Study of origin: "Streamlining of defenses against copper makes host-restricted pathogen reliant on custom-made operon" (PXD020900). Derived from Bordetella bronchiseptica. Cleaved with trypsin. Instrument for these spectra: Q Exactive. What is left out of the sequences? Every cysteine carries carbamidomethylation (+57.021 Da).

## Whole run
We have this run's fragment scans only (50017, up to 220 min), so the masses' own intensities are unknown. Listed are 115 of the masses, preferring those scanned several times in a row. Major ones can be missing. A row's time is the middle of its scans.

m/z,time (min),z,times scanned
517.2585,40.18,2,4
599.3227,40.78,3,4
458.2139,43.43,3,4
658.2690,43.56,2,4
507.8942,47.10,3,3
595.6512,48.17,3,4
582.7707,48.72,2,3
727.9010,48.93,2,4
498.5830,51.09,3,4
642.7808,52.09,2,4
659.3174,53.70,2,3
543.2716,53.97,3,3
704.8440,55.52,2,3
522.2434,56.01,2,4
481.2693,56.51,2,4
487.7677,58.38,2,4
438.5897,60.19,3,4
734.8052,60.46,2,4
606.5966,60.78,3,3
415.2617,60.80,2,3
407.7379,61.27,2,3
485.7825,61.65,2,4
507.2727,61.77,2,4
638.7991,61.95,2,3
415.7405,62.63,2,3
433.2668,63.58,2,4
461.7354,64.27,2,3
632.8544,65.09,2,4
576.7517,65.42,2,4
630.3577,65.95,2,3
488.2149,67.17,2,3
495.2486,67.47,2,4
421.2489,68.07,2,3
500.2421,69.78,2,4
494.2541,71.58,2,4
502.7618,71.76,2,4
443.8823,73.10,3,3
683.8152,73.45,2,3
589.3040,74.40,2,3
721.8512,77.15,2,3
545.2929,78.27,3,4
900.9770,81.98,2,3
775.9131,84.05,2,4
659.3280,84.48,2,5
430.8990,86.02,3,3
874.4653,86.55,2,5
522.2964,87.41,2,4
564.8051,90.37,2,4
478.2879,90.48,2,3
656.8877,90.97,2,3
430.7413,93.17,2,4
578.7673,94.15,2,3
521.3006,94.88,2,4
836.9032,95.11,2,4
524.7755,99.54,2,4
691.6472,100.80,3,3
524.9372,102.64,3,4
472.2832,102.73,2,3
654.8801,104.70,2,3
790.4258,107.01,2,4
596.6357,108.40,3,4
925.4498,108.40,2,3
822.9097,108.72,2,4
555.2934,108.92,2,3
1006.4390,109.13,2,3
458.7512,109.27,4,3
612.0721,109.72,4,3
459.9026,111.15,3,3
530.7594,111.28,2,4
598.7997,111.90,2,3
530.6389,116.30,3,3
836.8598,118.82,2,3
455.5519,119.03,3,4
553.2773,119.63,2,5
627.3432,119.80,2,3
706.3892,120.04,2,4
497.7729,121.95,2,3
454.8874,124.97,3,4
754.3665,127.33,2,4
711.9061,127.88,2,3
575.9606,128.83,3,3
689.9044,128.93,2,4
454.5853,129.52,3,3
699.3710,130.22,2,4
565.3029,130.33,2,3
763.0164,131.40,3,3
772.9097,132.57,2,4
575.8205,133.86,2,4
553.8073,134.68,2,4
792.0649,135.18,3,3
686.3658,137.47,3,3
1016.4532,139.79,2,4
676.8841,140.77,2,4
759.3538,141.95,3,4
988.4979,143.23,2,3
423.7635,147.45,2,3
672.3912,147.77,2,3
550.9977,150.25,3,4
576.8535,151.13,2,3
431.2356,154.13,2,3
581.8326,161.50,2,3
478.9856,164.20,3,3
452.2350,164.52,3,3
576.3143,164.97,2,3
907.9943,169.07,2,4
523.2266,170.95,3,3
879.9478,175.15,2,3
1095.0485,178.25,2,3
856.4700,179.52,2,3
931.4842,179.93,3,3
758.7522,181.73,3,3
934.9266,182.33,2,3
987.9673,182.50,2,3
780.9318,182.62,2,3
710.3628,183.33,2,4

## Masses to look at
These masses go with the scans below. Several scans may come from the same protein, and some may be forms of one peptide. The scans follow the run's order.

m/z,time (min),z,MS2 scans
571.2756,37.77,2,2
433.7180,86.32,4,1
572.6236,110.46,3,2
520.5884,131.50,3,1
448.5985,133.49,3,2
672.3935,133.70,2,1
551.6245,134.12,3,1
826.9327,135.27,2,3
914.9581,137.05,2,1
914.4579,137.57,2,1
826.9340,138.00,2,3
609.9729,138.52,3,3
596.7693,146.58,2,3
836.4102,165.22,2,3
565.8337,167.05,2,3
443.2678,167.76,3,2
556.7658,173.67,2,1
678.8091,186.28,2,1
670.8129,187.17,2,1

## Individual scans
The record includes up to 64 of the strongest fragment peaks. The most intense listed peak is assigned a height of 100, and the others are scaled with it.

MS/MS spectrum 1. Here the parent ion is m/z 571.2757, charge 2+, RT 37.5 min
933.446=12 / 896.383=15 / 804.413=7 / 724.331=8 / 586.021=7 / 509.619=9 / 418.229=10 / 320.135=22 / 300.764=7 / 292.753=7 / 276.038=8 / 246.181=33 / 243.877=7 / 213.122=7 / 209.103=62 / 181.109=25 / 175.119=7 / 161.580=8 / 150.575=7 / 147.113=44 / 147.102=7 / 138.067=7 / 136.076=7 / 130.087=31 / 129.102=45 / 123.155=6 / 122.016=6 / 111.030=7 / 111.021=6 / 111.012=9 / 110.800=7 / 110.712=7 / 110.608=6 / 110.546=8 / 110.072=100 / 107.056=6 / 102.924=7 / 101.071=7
Best match: HAEGLTDGDVK (99%)
From: 2-oxoglutarate dehydrogenase E1 component (odhA, A0A0H3LU49)
Fragment ions: 147.113 y(1), 246.181 y(2), 418.229 y(4), 804.413 y(8), 933.446 y(9), 209.103 b(2), 724.331 b(7), 896.383 b(9), 129.102 y(1)-H2O, 130.087 y(1)-NH3, 320.135 b(3)-H2O, 181.109 a(2), 110.072 imm. H

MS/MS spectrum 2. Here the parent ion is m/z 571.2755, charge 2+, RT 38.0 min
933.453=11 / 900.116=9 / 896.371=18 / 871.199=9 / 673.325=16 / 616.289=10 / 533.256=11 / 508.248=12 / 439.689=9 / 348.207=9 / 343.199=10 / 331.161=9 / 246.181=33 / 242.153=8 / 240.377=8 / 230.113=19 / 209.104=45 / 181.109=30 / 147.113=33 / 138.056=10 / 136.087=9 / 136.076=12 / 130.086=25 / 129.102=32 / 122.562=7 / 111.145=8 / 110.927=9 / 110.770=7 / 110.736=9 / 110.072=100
The same precursor as scan 1. Shared peaks include that scan's b(2), b(9), y(1), y(2) and y(9).
Best match: HAEGLTDGDVK (99%)
From: 2-oxoglutarate dehydrogenase E1 component (odhA, A0A0H3LU49)
Fragment ions: 147.113 y(1), 246.181 y(2), 533.256 y(5), 933.453 y(9), 209.104 b(2), 508.248 b(5), 896.371 b(9), 129.102 y(1)-H2O, 130.086 y(1)-NH3, 343.199 y(3)-H2O, 616.289 y(6)-H2O, 439.689 b(9)-H2O^2, 181.109 a(2), 110.072 imm. H

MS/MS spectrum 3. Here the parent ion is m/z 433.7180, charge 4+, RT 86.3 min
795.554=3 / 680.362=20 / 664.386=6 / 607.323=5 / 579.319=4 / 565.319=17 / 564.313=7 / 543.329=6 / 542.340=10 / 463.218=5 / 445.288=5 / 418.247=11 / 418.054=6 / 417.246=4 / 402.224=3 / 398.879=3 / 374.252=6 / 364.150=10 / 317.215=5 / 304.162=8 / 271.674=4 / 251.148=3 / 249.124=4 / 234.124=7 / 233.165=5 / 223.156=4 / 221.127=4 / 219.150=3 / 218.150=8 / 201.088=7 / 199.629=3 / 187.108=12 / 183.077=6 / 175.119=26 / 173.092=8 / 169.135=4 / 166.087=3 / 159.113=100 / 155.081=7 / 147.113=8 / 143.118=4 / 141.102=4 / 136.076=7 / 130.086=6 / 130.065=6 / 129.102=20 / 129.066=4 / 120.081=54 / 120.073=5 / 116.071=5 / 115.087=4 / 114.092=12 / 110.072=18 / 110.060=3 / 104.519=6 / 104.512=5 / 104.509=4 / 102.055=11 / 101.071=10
Best match: SVGAEFM(ox)HISDPAAKR (90%)
From: 2-oxoglutarate dehydrogenase E1 component (odhA, A0A0H3LU49)
Fragment ions: 175.119 y(1), 374.252 y(3), 445.288 y(4), 542.340 y(5), 271.674 y(5)^2, 187.108 b(2), 159.113 a(2), 101.071 int(GA-CO), 129.066 int(GA), 173.092 int(AE-CO), 183.077 int(AE-H2O), 201.088 int(AE), 223.156 int(HI-CO), 251.148 int(HI), 102.055 imm. E, 110.072 imm. H, 120.081 imm. F

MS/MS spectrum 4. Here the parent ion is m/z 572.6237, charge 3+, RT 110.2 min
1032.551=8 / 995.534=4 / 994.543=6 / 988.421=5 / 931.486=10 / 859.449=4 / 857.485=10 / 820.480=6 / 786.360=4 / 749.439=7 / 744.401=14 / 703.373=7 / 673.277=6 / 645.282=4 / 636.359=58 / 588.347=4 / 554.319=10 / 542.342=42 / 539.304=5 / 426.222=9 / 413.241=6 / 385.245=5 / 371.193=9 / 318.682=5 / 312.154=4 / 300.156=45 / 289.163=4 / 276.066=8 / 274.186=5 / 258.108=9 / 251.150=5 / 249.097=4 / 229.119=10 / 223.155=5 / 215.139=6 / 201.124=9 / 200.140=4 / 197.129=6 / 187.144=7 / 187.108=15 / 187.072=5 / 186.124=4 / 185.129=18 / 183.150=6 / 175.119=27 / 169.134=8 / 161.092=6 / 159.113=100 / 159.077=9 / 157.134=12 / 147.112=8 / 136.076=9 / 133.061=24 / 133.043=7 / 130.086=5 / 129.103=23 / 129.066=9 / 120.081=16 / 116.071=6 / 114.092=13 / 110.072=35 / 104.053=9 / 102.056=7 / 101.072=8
Against scan 3, the neutral mass is about 15.99 Da lighter. The peaks in common include scan 3's b(2), y(1) and y(5).
Best match: SVGAEFMHISDPAAKR (90%)
From: 2-oxoglutarate dehydrogenase E1 component (odhA, A0A0H3LU49)
Fragment ions: 175.119 y(1), 542.342 y(5), 744.401 y(7), 857.485 y(8), 994.543 y(9), 187.108 b(2), 159.113 a(2), 258.108 int(GAE), 102.056 imm. E, 104.053 imm. M, 110.072 imm. H, 120.081 imm. F
Another precursor seems to contribute: DCNDCTMAIPLHNR, charge 3, m/z 572.91; its peaks: 276.066 b(2), 289.163 y(2), 426.222 y(3), 539.304 y(4), 636.359 y(5), 749.439 y(6), 820.480 y(7)

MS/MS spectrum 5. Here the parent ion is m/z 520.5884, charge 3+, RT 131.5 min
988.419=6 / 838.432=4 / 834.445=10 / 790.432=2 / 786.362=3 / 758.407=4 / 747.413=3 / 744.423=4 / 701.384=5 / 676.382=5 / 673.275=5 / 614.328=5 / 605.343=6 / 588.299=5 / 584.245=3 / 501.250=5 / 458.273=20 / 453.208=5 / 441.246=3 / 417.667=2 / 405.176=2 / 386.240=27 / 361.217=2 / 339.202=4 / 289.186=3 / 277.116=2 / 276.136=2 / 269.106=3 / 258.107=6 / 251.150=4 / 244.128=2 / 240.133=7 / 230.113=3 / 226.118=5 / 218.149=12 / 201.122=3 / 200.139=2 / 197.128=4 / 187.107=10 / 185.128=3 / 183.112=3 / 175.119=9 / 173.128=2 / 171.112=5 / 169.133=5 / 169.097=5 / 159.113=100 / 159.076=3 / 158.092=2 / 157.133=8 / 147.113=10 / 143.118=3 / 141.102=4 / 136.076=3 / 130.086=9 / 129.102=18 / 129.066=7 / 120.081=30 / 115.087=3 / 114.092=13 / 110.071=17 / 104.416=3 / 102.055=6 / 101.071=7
Relative to scan 4, this peptide measures about 156.11 Da lighter. Shared peaks include that scan's b(2). Moved by the same mass: that scan's y(5) to 386.240 (y(4) here), y(7) to 588.299 (y(6) here), y(8) to 701.384 (y(7) here), y(9) to 838.432 (y(8) here).
Best match: SVGAEFMHISDPAAK (99%)
From: 2-oxoglutarate dehydrogenase E1 component (odhA, A0A0H3LU49)
Fragment ions: 147.113 y(1), 218.149 y(2), 289.186 y(3), 386.240 y(4), 588.299 y(6), 701.384 y(7), 838.432 y(8), 187.107 b(2), 244.128 b(3), 129.102 y(1)-H2O, 130.086 y(1)-NH3, 200.139 y(2)-H2O, 201.122 y(2)-NH3, 169.097 b(2)-H2O, 226.118 b(3)-H2O, 159.113 a(2), 101.071 int(GA-CO), 129.066 int(GA), 240.133 int(PAA), 251.150 int(HI), 258.107 int(GAE), 269.106 int(MH), 277.116 int(EF), 405.176 int(GAEF), 453.208 int(HISD), 102.055 imm. E, 110.071 imm. H, 120.081 imm. F

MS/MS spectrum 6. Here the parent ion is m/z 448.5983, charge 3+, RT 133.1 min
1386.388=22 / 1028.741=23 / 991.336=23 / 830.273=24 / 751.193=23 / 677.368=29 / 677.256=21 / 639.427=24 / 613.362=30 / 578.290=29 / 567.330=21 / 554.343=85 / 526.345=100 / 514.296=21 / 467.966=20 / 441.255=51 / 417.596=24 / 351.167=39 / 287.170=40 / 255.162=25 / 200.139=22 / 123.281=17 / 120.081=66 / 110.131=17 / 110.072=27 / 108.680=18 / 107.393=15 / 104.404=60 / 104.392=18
Best match: GRLNLLVNIM(ox)GK (90%)
From: 2-oxoglutarate dehydrogenase E1 component (odhA, A0A0H3LU49)
Fragment ions: 351.167 y(3), 578.290 y(5), 677.368 y(6), 441.255 b(4), 554.343 b(5), 287.170 y(3)-CH4SO, 514.296 y(5)-CH4SO, 613.362 y(6)-CH4SO, 526.345 a(5)

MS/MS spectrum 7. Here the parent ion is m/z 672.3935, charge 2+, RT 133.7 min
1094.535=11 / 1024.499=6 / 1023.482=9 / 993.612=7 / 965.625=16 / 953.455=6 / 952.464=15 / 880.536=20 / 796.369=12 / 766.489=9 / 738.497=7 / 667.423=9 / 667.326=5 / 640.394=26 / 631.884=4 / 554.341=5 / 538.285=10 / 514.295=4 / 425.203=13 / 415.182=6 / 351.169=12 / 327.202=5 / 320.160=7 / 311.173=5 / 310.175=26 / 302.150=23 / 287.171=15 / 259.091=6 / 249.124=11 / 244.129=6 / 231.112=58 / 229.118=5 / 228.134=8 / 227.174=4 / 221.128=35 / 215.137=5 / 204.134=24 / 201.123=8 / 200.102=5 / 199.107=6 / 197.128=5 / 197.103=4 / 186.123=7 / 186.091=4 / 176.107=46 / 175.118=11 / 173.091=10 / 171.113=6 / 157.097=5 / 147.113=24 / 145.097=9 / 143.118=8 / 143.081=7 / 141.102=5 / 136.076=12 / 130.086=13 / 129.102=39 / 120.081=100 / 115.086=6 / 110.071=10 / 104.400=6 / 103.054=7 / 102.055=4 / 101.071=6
Best match: GRLNLLVNIM(ox)GK (99%)
From: 2-oxoglutarate dehydrogenase E1 component (odhA, A0A0H3LU49)
Fragment ions: 147.113 y(1), 204.134 y(2), 351.169 y(3), 554.341 b(5), 667.423 b(6), 766.489 b(7), 880.536 b(8), 993.612 b(9), 129.102 y(1)-H2O, 130.086 y(1)-NH3, 186.123 y(2)-H2O, 287.171 y(3)-CH4SO, 514.295 y(5)-CH4SO, 197.103 b(2)-NH3, 738.497 a(7), 965.625 a(9), 640.394 p-CH4SO^2
Another precursor seems to contribute: FTAAGVEEIDYK, charge 2, m/z 671.83; its peaks: 249.124 b(2), 310.175 y(2), 320.160 b(3), 425.203 y(3), 538.285 y(4), 667.326 y(5), 796.369 y(6), 952.464 y(8), 1094.535 y(10)

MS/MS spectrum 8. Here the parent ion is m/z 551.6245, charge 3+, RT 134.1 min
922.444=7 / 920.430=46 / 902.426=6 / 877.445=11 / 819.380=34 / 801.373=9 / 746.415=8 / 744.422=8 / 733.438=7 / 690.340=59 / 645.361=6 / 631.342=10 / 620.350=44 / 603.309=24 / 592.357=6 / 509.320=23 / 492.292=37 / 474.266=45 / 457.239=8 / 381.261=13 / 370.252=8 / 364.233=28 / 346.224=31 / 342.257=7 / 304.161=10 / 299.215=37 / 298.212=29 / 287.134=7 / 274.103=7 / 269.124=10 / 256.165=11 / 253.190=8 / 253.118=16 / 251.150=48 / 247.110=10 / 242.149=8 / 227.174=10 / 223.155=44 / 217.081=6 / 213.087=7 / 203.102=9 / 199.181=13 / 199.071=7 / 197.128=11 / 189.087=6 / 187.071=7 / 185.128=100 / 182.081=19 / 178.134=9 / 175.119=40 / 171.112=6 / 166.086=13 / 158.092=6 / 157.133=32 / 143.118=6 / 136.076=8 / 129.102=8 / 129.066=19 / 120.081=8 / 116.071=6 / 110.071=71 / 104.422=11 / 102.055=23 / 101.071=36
Best match: HILQQLTESEGLER (99%)
From: 2-oxoglutarate dehydrogenase E1 component (odhA, A0A0H3LU49)
Fragment ions: 175.119 y(1), 304.161 y(2), 474.266 y(4), 603.309 y(5), 690.340 y(6), 819.380 y(7), 920.430 y(8), 251.150 b(2), 364.233 b(3), 492.292 b(4), 620.350 b(5), 733.438 b(6), 158.092 y(1)-NH3, 287.134 y(2)-NH3, 457.239 y(4)-NH3, 801.373 y(7)-H2O, 902.426 y(8)-H2O, 346.224 b(3)-H2O, 223.155 a(2), 592.357 a(5), 143.118 int(GL-CO), 171.112 int(GL), 187.071 int(EG), 189.087 int(ES-CO), 199.071 int(ES-H2O), 199.181 int(IL-CO), 217.081 int(ES), 227.174 int(IL), 242.149 int(LQ), 274.103 int(SEG), 101.071 imm. Q, 102.055 imm. E, 110.071 imm. H

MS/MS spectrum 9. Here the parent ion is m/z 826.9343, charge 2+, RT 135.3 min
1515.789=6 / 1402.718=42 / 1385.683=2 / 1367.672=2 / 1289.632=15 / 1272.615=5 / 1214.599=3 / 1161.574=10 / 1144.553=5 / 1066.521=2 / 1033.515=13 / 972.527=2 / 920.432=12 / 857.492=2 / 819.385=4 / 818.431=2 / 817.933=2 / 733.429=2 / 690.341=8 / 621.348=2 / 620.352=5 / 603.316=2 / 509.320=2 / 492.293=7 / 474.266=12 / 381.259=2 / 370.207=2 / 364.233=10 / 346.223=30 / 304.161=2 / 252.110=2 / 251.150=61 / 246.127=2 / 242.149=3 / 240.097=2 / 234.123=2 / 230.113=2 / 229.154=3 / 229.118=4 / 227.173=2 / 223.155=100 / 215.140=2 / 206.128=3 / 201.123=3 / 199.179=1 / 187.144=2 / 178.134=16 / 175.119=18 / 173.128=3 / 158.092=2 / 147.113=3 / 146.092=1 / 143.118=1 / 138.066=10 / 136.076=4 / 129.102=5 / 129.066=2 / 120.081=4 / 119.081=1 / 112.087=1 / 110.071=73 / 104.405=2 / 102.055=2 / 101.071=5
The same neutral mass as scan 8, at another charge. Recurring here: that scan's b(6), y(1), y(2), y(4), y(5), y(6), y(7) and y(8).
Best match: HILQQLTESEGLER (99%)
From: 2-oxoglutarate dehydrogenase E1 component (odhA, A0A0H3LU49)
Fragment ions: 175.119 y(1), 304.161 y(2), 474.266 y(4), 603.316 y(5), 690.341 y(6), 819.385 y(7), 920.432 y(8), 1033.515 y(9), 1161.574 y(10), 1289.632 y(11), 1402.718 y(12), 1515.789 y(13), 251.150 b(2), 364.233 b(3), 492.293 b(4), 620.352 b(5), 733.429 b(6), 158.092 y(1)-NH3, 1144.553 y(10)-NH3, 1272.615 y(11)-NH3, 1385.683 y(12)-NH3, 346.223 b(3)-H2O, 223.155 a(2), 817.933 p-H2O^2, 187.144 int(LT-CO), 199.179 int(IL-CO), 215.140 int(LT), 227.173 int(IL), 242.149 int(LQ), 370.207 int(LQQ), 101.071 imm. Q, 102.055 imm. E, 110.071 imm. H, 112.087 imm. R-NH3, 818.431 p-H2O^2 13C

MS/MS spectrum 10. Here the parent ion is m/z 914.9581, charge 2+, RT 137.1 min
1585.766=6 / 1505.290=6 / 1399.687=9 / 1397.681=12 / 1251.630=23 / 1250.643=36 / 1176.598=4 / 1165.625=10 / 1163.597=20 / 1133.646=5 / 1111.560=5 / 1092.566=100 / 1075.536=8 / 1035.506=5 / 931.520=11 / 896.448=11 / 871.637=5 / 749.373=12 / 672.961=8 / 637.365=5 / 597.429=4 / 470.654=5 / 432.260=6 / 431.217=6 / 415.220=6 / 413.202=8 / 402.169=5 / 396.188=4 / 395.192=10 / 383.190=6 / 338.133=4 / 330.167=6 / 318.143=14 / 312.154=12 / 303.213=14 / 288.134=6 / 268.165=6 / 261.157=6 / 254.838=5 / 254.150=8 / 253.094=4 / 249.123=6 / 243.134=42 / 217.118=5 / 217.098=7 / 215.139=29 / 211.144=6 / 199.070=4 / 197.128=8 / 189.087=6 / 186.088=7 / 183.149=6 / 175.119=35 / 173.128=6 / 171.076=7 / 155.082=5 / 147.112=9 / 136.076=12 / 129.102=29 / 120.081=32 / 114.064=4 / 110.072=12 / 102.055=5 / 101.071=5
Best match: LESTFSAPVFSTEEKR picked at isotope +1 (99%)
From: 2-oxoglutarate dehydrogenase E1 component (odhA, A0A0H3LU49)
Fragment ions: 175.119 y(1), 303.213 y(2), 432.260 y(3), 749.373 y(6), 896.448 y(7), 1092.566 y(9), 1163.597 y(10), 1250.643 y(11), 1397.681 y(12), 1585.766 y(14), 243.134 b(2), 330.167 b(3), 431.217 b(4), 1075.536 y(9)-NH3, 312.154 b(3)-H2O, 413.202 b(4)-H2O, 215.139 a(2), 171.076 int(ST-H2O), 189.087 int(ST), 197.128 int(PV), 249.123 int(TF), 268.165 int(APV), 102.055 imm. E, 120.081 imm. F

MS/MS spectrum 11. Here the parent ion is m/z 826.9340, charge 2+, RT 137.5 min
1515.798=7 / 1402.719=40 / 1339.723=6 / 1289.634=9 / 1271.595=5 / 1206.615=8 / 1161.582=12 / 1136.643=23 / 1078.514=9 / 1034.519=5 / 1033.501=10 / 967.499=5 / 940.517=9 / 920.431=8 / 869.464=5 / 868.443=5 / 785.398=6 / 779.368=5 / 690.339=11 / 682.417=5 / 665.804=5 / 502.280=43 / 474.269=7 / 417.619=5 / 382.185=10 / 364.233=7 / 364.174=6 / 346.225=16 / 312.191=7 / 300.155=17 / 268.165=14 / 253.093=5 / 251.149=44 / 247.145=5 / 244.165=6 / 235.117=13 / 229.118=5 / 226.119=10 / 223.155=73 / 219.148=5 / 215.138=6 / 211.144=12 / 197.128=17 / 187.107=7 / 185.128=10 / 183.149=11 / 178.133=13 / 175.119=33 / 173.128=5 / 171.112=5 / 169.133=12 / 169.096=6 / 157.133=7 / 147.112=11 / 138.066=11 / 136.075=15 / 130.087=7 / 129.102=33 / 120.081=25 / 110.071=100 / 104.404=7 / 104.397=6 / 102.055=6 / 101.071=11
Same precursor as scan 9, but 2 min later. The peaks in common include that scan's y(4), y(6), y(8), y(9), y(10), y(11), y(12) and y(13).
Best match: HILQQLTESEGLER (99%)
From: 2-oxoglutarate dehydrogenase E1 component (odhA, A0A0H3LU49)
Fragment ions: 175.119 y(1), 474.269 y(4), 690.339 y(6), 920.431 y(8), 1033.501 y(9), 1161.582 y(10), 1289.634 y(11), 1402.719 y(12), 1515.798 y(13), 251.149 b(2), 364.233 b(3), 346.225 b(3)-H2O, 223.155 a(2), 171.112 int(GL), 197.128 int(LT-H2O), 215.138 int(LT), 300.155 int(EGL), 101.071 imm. Q, 102.055 imm. E, 110.071 imm. H

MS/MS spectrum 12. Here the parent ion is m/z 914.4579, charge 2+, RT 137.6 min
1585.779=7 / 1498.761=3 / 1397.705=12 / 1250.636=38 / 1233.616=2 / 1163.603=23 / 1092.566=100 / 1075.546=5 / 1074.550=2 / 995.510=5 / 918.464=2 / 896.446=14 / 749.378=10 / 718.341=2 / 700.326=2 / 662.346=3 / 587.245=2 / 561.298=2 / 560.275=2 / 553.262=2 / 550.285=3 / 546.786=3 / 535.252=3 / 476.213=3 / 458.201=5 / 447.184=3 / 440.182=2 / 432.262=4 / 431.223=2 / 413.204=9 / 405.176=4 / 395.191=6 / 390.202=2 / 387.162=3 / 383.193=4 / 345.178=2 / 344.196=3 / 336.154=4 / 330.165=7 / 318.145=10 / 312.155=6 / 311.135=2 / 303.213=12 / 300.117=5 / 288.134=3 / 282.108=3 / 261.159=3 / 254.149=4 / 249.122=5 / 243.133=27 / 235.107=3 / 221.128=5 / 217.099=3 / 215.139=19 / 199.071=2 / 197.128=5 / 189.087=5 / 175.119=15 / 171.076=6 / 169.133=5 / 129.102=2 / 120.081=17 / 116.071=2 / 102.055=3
Best match: LESTFSAPVFSTEEKR (99%)
From: 2-oxoglutarate dehydrogenase E1 component (odhA, A0A0H3LU49)
Fragment ions: 175.119 y(1), 303.213 y(2), 561.298 y(4), 662.346 y(5), 749.378 y(6), 896.446 y(7), 995.510 y(8), 1092.566 y(9), 546.786 y(9)^2, 1163.603 y(10), 1250.636 y(11), 1397.705 y(12), 1498.761 y(13), 1585.779 y(14), 243.133 b(2), 330.165 b(3), 1074.550 y(9)-H2O, 1075.546 y(9)-NH3, 1233.616 y(11)-NH3, 312.155 b(3)-H2O, 413.204 b(4)-H2O, 560.275 b(5)-H2O, 718.341 b(7)-H2O, 215.139 a(2), 169.133 int(PV-CO), 171.076 int(ST-H2O), 189.087 int(ST), 197.128 int(PV), 221.128 int(TF-CO), 235.107 int(FS), 249.122 int(TF), 318.145 int(STF-H2O), 336.154 int(STF), 344.196 int(PVF), 102.055 imm. E, 120.081 imm. F

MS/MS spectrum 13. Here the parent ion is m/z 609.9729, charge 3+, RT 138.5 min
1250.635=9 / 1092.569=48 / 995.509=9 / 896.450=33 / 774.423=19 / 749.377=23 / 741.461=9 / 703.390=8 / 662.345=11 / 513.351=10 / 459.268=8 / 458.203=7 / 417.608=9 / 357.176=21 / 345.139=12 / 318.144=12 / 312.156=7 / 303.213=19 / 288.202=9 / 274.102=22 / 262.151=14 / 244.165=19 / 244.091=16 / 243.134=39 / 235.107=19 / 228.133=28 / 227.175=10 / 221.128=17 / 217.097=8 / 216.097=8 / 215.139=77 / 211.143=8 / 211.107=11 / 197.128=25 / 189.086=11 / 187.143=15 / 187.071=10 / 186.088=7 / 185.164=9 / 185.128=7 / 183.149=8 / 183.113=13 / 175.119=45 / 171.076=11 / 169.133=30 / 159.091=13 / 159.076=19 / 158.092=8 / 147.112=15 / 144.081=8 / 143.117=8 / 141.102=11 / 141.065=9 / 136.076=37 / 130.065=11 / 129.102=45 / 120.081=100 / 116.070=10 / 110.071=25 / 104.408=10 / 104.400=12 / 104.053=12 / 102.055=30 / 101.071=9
The same neutral mass as scan 12, in a different charge state. Shared peaks include scan 12's y(1), y(2), y(5), y(6), y(7), y(8), y(9) and y(11).
Best match: LESTFSAPVFSTEEKR (99%)
From: 2-oxoglutarate dehydrogenase E1 component (odhA, A0A0H3LU49)
Fragment ions: 175.119 y(1), 303.213 y(2), 662.345 y(5), 749.377 y(6), 896.450 y(7), 995.509 y(8), 1092.569 y(9), 1250.635 y(11), 243.134 b(2), 158.092 y(1)-NH3, 312.156 b(3)-H2O, 215.139 a(2), 102.055 imm. E, 120.081 imm. F

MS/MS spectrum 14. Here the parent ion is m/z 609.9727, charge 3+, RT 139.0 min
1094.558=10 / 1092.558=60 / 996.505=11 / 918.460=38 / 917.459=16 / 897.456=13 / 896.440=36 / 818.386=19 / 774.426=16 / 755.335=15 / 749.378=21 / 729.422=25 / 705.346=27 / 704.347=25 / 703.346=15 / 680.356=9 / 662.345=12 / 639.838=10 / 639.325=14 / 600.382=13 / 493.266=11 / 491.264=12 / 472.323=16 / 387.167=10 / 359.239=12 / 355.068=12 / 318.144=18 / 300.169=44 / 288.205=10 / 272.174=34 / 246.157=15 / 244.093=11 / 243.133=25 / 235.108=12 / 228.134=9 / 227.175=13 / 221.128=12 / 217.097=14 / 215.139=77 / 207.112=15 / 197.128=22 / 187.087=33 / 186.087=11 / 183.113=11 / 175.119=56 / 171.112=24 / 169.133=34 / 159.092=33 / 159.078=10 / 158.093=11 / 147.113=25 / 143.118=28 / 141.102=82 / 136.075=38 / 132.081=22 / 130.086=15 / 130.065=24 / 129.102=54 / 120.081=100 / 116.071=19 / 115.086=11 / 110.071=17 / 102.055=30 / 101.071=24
The same precursor as scan 13. Shared peaks include that scan's b(2), y(1), y(5), y(6), y(7) and y(9).
Best match: LESTFSAPVFSTEEKR (90%)
From: 2-oxoglutarate dehydrogenase E1 component (odhA, A0A0H3LU49)
Fragment ions: 175.119 y(1), 662.345 y(5), 749.378 y(6), 896.440 y(7), 1092.558 y(9), 243.133 b(2), 158.093 y(1)-NH3, 215.139 a(2), 102.055 imm. E, 120.081 imm. F

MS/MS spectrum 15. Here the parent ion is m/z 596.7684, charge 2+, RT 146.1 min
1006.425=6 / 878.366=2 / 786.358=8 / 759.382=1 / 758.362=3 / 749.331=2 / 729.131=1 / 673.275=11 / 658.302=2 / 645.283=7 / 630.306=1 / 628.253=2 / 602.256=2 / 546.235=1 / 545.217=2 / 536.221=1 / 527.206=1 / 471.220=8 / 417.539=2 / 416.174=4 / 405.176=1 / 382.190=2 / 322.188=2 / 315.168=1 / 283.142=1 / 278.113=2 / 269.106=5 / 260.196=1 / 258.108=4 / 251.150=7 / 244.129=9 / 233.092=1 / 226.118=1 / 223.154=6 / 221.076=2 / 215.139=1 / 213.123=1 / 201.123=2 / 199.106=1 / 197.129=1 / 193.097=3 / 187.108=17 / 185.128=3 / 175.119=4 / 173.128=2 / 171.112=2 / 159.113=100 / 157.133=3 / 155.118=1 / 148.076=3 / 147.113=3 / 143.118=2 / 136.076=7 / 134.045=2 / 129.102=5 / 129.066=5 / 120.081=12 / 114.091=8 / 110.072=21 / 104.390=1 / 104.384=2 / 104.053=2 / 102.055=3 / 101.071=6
Compared with scan 5, this peptide measures about 367.22 Da lighter. The peaks in common include scan 5's b(2) and b(3). Shifted by that mass: that scan's y(6) to 221.076 (y(2) here), y(8) to 471.220 (y(4) here).
Best match: SVGAEFMHISD (99%)
From: 2-oxoglutarate dehydrogenase E1 component (odhA, A0A0H3LU49)
Fragment ions: 134.045 y(1), 221.076 y(2), 471.220 y(4), 602.256 y(5), 749.331 y(6), 878.366 y(7), 1006.425 y(9), 187.108 b(2), 244.129 b(3), 315.168 b(4), 226.118 b(3)-H2O, 159.113 a(2), 101.071 int(GA-CO), 129.066 int(GA), 173.128 int(IS-CO), 201.123 int(IS), 223.154 int(HI-CO), 251.150 int(HI), 258.108 int(GAE), 269.106 int(MH), 382.190 int(MHI), 405.176 int(GAEF), 416.174 int(FMH), 545.217 int(EFMH), 102.055 imm. E, 104.053 imm. M, 110.072 imm. H, 120.081 imm. F

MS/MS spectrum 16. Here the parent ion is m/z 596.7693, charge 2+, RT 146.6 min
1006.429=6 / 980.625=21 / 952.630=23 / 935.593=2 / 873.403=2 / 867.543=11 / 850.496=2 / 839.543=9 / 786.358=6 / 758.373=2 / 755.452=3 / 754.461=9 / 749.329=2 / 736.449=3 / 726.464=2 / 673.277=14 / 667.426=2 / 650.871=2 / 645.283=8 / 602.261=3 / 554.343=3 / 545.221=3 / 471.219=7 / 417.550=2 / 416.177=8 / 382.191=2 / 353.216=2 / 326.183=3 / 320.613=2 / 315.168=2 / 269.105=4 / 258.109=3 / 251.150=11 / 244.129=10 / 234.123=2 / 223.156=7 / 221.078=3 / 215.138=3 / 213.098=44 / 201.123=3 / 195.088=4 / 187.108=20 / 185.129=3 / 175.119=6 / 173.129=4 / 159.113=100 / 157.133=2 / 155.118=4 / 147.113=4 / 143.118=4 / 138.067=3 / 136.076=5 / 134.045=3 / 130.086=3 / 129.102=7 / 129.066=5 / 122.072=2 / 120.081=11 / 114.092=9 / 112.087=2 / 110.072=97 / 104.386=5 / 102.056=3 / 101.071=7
The same precursor as scan 15. Recurring here: scan 15's b(3), b(4), y(1), y(2), y(4), y(5), y(6) and y(9).
Best match: SVGAEFMHISD (90%)
From: 2-oxoglutarate dehydrogenase E1 component (odhA, A0A0H3LU49)
Fragment ions: 134.045 y(1), 221.078 y(2), 471.219 y(4), 602.261 y(5), 749.329 y(6), 1006.429 y(9), 187.108 b(2), 244.129 b(3), 315.168 b(4), 159.113 a(2), 101.071 int(GA-CO), 129.066 int(GA), 173.129 int(IS-CO), 201.123 int(IS), 223.156 int(HI-CO), 251.150 int(HI), 258.109 int(GAE), 269.105 int(MH), 382.191 int(MHI), 416.177 int(FMH), 545.221 int(EFMH), 102.056 imm. E, 110.072 imm. H, 120.081 imm. F

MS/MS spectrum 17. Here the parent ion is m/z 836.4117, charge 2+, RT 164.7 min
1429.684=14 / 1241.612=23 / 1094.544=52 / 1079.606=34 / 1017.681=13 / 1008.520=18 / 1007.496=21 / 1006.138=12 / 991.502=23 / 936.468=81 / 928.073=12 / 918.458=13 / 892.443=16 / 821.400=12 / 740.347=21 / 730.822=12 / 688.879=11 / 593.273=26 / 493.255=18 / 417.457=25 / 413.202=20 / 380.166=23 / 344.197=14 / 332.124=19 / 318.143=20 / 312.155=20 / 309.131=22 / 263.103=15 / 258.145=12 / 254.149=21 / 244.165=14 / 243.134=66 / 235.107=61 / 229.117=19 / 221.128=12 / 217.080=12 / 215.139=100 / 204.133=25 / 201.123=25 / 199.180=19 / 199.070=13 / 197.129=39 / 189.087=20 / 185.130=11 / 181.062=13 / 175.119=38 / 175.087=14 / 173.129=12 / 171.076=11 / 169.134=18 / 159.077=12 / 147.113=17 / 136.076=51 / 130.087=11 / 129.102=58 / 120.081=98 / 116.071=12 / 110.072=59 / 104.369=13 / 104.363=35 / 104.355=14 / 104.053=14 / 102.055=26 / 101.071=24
Against scan 14, the neutral mass is about 156.09 Da lighter. The peaks in common include scan 14's b(2). Moved by the same mass: that scan's y(7) to 740.347 (y(6) here), y(9) to 936.468 (y(8) here).
Best match: LESTFSAPVFSTEEK (99%)
From: 2-oxoglutarate dehydrogenase E1 component (odhA, A0A0H3LU49)
Fragment ions: 147.113 y(1), 593.273 y(5), 740.347 y(6), 936.468 y(8), 1007.496 y(9), 1094.544 y(10), 1241.612 y(11), 1429.684 y(13), 243.134 b(2), 129.102 y(1)-H2O, 130.087 y(1)-NH3, 258.145 y(2)-H2O, 821.400 y(7)-H2O, 918.458 y(8)-H2O, 312.155 b(3)-H2O, 413.202 b(4)-H2O, 215.139 a(2), 344.197 int(PVF), 102.055 imm. E, 120.081 imm. F

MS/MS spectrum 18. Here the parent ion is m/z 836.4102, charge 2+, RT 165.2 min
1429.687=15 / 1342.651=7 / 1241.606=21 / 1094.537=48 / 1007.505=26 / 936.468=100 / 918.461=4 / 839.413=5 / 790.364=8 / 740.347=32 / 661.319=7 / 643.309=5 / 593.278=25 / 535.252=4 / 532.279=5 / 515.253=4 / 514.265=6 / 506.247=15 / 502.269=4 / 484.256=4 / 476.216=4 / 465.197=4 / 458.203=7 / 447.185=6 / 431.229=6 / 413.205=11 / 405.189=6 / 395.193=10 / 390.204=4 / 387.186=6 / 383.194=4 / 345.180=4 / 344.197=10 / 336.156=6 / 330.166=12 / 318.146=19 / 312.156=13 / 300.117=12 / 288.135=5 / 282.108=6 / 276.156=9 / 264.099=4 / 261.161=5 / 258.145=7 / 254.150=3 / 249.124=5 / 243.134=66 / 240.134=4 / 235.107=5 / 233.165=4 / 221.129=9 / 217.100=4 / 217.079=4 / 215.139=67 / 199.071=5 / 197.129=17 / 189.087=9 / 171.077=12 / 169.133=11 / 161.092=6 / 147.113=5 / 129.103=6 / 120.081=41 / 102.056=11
The same precursor as scan 17. Shared peaks include that scan's y(1), y(5), y(6), y(8), y(9), y(10), y(11) and y(13).
Best match: LESTFSAPVFSTEEK (99%)
From: 2-oxoglutarate dehydrogenase E1 component (odhA, A0A0H3LU49)
Fragment ions: 147.113 y(1), 276.156 y(2), 506.247 y(4), 593.278 y(5), 740.347 y(6), 839.413 y(7), 936.468 y(8), 1007.505 y(9), 1094.537 y(10), 1241.606 y(11), 1342.651 y(12), 1429.687 y(13), 243.134 b(2), 330.166 b(3), 129.103 y(1)-H2O, 258.145 y(2)-H2O, 387.186 y(3)-H2O, 918.461 y(8)-H2O, 312.156 b(3)-H2O, 413.205 b(4)-H2O, 215.139 a(2), 161.092 int(ST-CO), 169.133 int(PV-CO), 171.077 int(ST-H2O), 189.087 int(ST), 197.129 int(PV), 221.129 int(TF-CO), 235.107 int(FS), 249.124 int(TF), 318.146 int(STF-H2O), 336.156 int(STF), 344.197 int(PVF), 431.229 int(PVFS), 465.197 int(ESTF), 532.279 int(PVFST), 661.319 int(PVFSTE), 102.056 imm. E, 120.081 imm. F

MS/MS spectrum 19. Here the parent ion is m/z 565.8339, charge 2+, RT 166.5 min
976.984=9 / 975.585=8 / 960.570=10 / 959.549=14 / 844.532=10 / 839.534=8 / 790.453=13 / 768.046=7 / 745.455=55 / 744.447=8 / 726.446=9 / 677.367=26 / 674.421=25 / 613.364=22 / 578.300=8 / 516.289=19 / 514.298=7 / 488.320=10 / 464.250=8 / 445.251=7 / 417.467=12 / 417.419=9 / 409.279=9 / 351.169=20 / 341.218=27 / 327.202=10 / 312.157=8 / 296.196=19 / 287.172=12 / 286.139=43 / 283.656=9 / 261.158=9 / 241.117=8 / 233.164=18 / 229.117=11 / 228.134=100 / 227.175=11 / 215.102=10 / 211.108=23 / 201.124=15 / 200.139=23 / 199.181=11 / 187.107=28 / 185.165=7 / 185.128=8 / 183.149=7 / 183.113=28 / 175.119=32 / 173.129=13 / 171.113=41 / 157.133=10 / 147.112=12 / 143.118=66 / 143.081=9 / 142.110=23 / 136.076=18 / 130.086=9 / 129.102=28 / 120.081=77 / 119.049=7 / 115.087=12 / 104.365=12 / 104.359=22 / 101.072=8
Relative to scan 7, this peptide measures about 213.12 Da lighter. Recurring here: that scan's y(1) and y(3). Moved by the same mass: scan 7's b(5) to 341.218 (b(3) here).
Best match: LNLLVNIM(ox)GK (99%)
From: 2-oxoglutarate dehydrogenase E1 component (odhA, A0A0H3LU49)
Fragment ions: 147.112 y(1), 351.169 y(3), 464.250 y(4), 578.300 y(5), 677.367 y(6), 790.453 y(7), 228.134 b(2), 341.218 b(3), 129.102 y(1)-H2O, 130.086 y(1)-NH3, 187.107 y(2)-NH3, 287.172 y(3)-CH4SO, 514.298 y(5)-CH4SO, 613.364 y(6)-CH4SO, 726.446 y(7)-CH4SO, 839.534 y(8)-CH4SO, 211.108 b(2)-NH3, 200.139 a(2), 327.202 int(LVN)
Another precursor seems to contribute: GLDVASVTVLR, charge 2, m/z 565.33; its peaks: 171.113 b(2), 175.119 y(1), 286.139 b(3), 488.320 y(4), 674.421 y(6), 745.455 y(7), 959.549 y(9)

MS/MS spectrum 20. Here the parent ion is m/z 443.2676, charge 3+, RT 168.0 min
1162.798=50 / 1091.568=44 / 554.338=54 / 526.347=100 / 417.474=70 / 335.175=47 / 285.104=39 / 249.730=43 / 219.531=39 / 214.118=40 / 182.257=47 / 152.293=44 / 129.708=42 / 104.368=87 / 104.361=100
Best match: GRLNLLVNIMGK (60%)
From: 2-oxoglutarate dehydrogenase E1 component (odhA, A0A0H3LU49), if the peptide is right
Fragment ions: 335.175 y(3), 554.338 b(5), 526.347 a(5)

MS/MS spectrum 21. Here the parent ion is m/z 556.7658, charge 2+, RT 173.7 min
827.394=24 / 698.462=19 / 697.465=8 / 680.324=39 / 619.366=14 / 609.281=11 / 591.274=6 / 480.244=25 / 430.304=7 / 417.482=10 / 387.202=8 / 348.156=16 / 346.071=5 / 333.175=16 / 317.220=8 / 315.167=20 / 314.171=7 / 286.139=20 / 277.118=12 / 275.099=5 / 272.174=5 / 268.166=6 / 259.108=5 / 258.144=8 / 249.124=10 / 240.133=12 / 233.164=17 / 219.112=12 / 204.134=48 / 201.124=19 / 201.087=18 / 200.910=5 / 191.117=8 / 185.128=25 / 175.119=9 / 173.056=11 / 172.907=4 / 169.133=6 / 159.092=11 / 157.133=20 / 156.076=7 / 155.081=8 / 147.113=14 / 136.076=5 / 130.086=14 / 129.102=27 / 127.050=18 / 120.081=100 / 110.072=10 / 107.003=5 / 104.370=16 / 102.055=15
Best match: GDLFAEFEGK (99%)
From: 2-oxoglutarate dehydrogenase E1 component (odhA, A0A0H3LU49)
Fragment ions: 147.113 y(1), 204.134 y(2), 333.175 y(3), 480.244 y(4), 609.281 y(5), 680.324 y(6), 827.394 y(7), 173.056 b(2), 286.139 b(3), 129.102 y(1)-H2O, 130.086 y(1)-NH3, 315.167 y(3)-H2O, 591.274 y(5)-H2O, 258.144 a(3), 191.117 int(FA-CO), 201.087 int(AE), 219.112 int(FA), 249.124 int(EF-CO), 259.108 int(EF-H2O), 277.118 int(EF), 348.156 int(FAE), 102.055 imm. E, 120.081 imm. F

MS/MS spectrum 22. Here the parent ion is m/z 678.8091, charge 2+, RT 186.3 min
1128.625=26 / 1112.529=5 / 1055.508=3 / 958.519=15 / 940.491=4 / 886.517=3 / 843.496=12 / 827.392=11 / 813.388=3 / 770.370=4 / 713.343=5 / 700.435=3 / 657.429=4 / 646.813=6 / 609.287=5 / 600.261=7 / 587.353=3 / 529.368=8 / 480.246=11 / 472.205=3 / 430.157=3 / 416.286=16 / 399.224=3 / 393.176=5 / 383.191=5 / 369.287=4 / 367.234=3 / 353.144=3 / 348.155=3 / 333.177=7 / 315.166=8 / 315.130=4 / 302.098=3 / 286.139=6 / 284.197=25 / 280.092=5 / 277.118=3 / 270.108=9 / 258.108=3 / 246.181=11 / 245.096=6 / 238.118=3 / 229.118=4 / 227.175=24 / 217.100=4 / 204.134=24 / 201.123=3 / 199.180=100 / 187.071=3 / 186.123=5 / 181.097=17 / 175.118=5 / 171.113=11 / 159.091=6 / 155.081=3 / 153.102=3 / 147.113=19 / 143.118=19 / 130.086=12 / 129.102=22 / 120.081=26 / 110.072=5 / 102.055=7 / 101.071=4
Relative to scan 21, the neutral mass is about 244.09 Da heavier. Shared peaks include scan 21's y(1), y(2), y(3), y(4), y(5) and y(7).
Best match: M(ox)PGDLFAEFEGK (99%)
From: 2-oxoglutarate dehydrogenase E1 component (odhA, A0A0H3LU49)
Fragment ions: 147.113 y(1), 204.134 y(2), 333.177 y(3), 480.246 y(4), 609.287 y(5), 827.392 y(7), 1055.508 y(9), 1112.529 y(10), 245.096 b(2), 129.102 y(1)-H2O, 130.086 y(1)-NH3, 186.123 y(2)-H2O, 315.166 y(3)-H2O, 181.097 b(2)-CH4SO, 238.118 b(3)-CH4SO, 353.144 b(4)-CH4SO, 217.100 a(2), 646.813 p-CH4SO^2, 270.108 int(PGD), 286.139 int(GDL), 348.155 int(FAE), 383.191 int(PGDL), 102.055 imm. E, 120.081 imm. F

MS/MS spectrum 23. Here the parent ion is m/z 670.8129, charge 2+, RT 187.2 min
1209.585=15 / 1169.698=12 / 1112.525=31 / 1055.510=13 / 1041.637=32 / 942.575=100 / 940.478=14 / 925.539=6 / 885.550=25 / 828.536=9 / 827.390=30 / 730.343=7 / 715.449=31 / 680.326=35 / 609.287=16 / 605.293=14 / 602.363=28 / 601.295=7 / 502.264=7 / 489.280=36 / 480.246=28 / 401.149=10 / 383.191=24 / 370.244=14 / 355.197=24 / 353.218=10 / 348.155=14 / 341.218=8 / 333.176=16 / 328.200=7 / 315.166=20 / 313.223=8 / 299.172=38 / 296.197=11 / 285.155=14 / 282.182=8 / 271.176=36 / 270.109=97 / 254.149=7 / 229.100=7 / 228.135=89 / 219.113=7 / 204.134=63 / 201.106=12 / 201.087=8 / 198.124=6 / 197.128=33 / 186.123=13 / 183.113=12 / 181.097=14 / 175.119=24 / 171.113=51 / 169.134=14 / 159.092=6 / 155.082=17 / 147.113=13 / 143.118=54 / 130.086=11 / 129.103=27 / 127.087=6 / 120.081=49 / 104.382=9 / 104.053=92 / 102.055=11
Against scan 22, the neutral mass is about 15.99 Da lighter. Shared peaks include that scan's y(1), y(2), y(3), y(4), y(5), y(7), y(9) and y(10). Moved by the same mass: that scan's b(2) to 229.100.
Best match: MPGDLFAEFEGK (99%)
From: 2-oxoglutarate dehydrogenase E1 component (odhA, A0A0H3LU49)
Fragment ions: 147.113 y(1), 204.134 y(2), 333.176 y(3), 480.246 y(4), 609.287 y(5), 680.326 y(6), 827.390 y(7), 940.478 y(8), 1055.510 y(9), 1112.525 y(10), 1209.585 y(11), 605.293 y(11)^2, 229.100 b(2), 401.149 b(4), 129.103 y(1)-H2O, 130.086 y(1)-NH3, 186.123 y(2)-H2O, 315.166 y(3)-H2O, 201.106 a(2), 270.109 int(PGD), 348.155 int(FAE), 383.191 int(PGDL), 601.295 int(PGDLFA), 102.055 imm. E, 104.053 imm. M, 120.081 imm. F
Another precursor seems to contribute: GLGAVGGLLLGSVAR, charge 2, m/z 670.41; its peaks: 171.113 b(2), 175.119 y(1), 228.135 b(3), 299.172 b(4), 489.280 y(5), 602.363 y(6), 715.449 y(7), 828.536 y(8), 885.550 y(9), 942.575 y(10), 1041.637 y(11), 1169.698 y(13)

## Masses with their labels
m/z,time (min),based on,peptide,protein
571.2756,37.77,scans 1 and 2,HAEGLTDGDVK,odhA
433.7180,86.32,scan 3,SVGAEFM(ox)HISDPAAKR,odhA
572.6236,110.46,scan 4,SVGAEFMHISDPAAKR,odhA
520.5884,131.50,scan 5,SVGAEFMHISDPAAK,odhA
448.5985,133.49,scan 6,GRLNLLVNIM(ox)GK,odhA
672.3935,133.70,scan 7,GRLNLLVNIM(ox)GK,odhA
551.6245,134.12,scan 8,HILQQLTESEGLER,odhA
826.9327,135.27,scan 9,HILQQLTESEGLER,odhA
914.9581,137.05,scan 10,LESTFSAPVFSTEEKR picked at isotope +1,odhA
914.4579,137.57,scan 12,LESTFSAPVFSTEEKR,odhA
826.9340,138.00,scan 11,HILQQLTESEGLER,odhA
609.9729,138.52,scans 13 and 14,LESTFSAPVFSTEEKR,odhA
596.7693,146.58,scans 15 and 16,SVGAEFMHISD,odhA
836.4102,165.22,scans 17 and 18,LESTFSAPVFSTEEK,odhA
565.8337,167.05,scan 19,LNLLVNIM(ox)GK,odhA
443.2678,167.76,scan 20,GRLNLLVNIMGK (uncertain),"odhA, if the peptide is right"
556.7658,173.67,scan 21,GDLFAEFEGK,odhA
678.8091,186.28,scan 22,M(ox)PGDLFAEFEGK,odhA
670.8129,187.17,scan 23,MPGDLFAEFEGK,odhA

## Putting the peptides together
- Scans 1, 2, 3, 4, 5, 6, 7, 8, 9, 10, 11, 12, 13, 14, 15, 16, 17, 18, 19, 21, 22 and 23: 11 peptides of 2-oxoglutarate dehydrogenase E1 component (odhA, A0A0H3LU49). These scans cover residues 173-188, 194-223 and 270-304 of its 956 residues. Scan 20 may belong here too.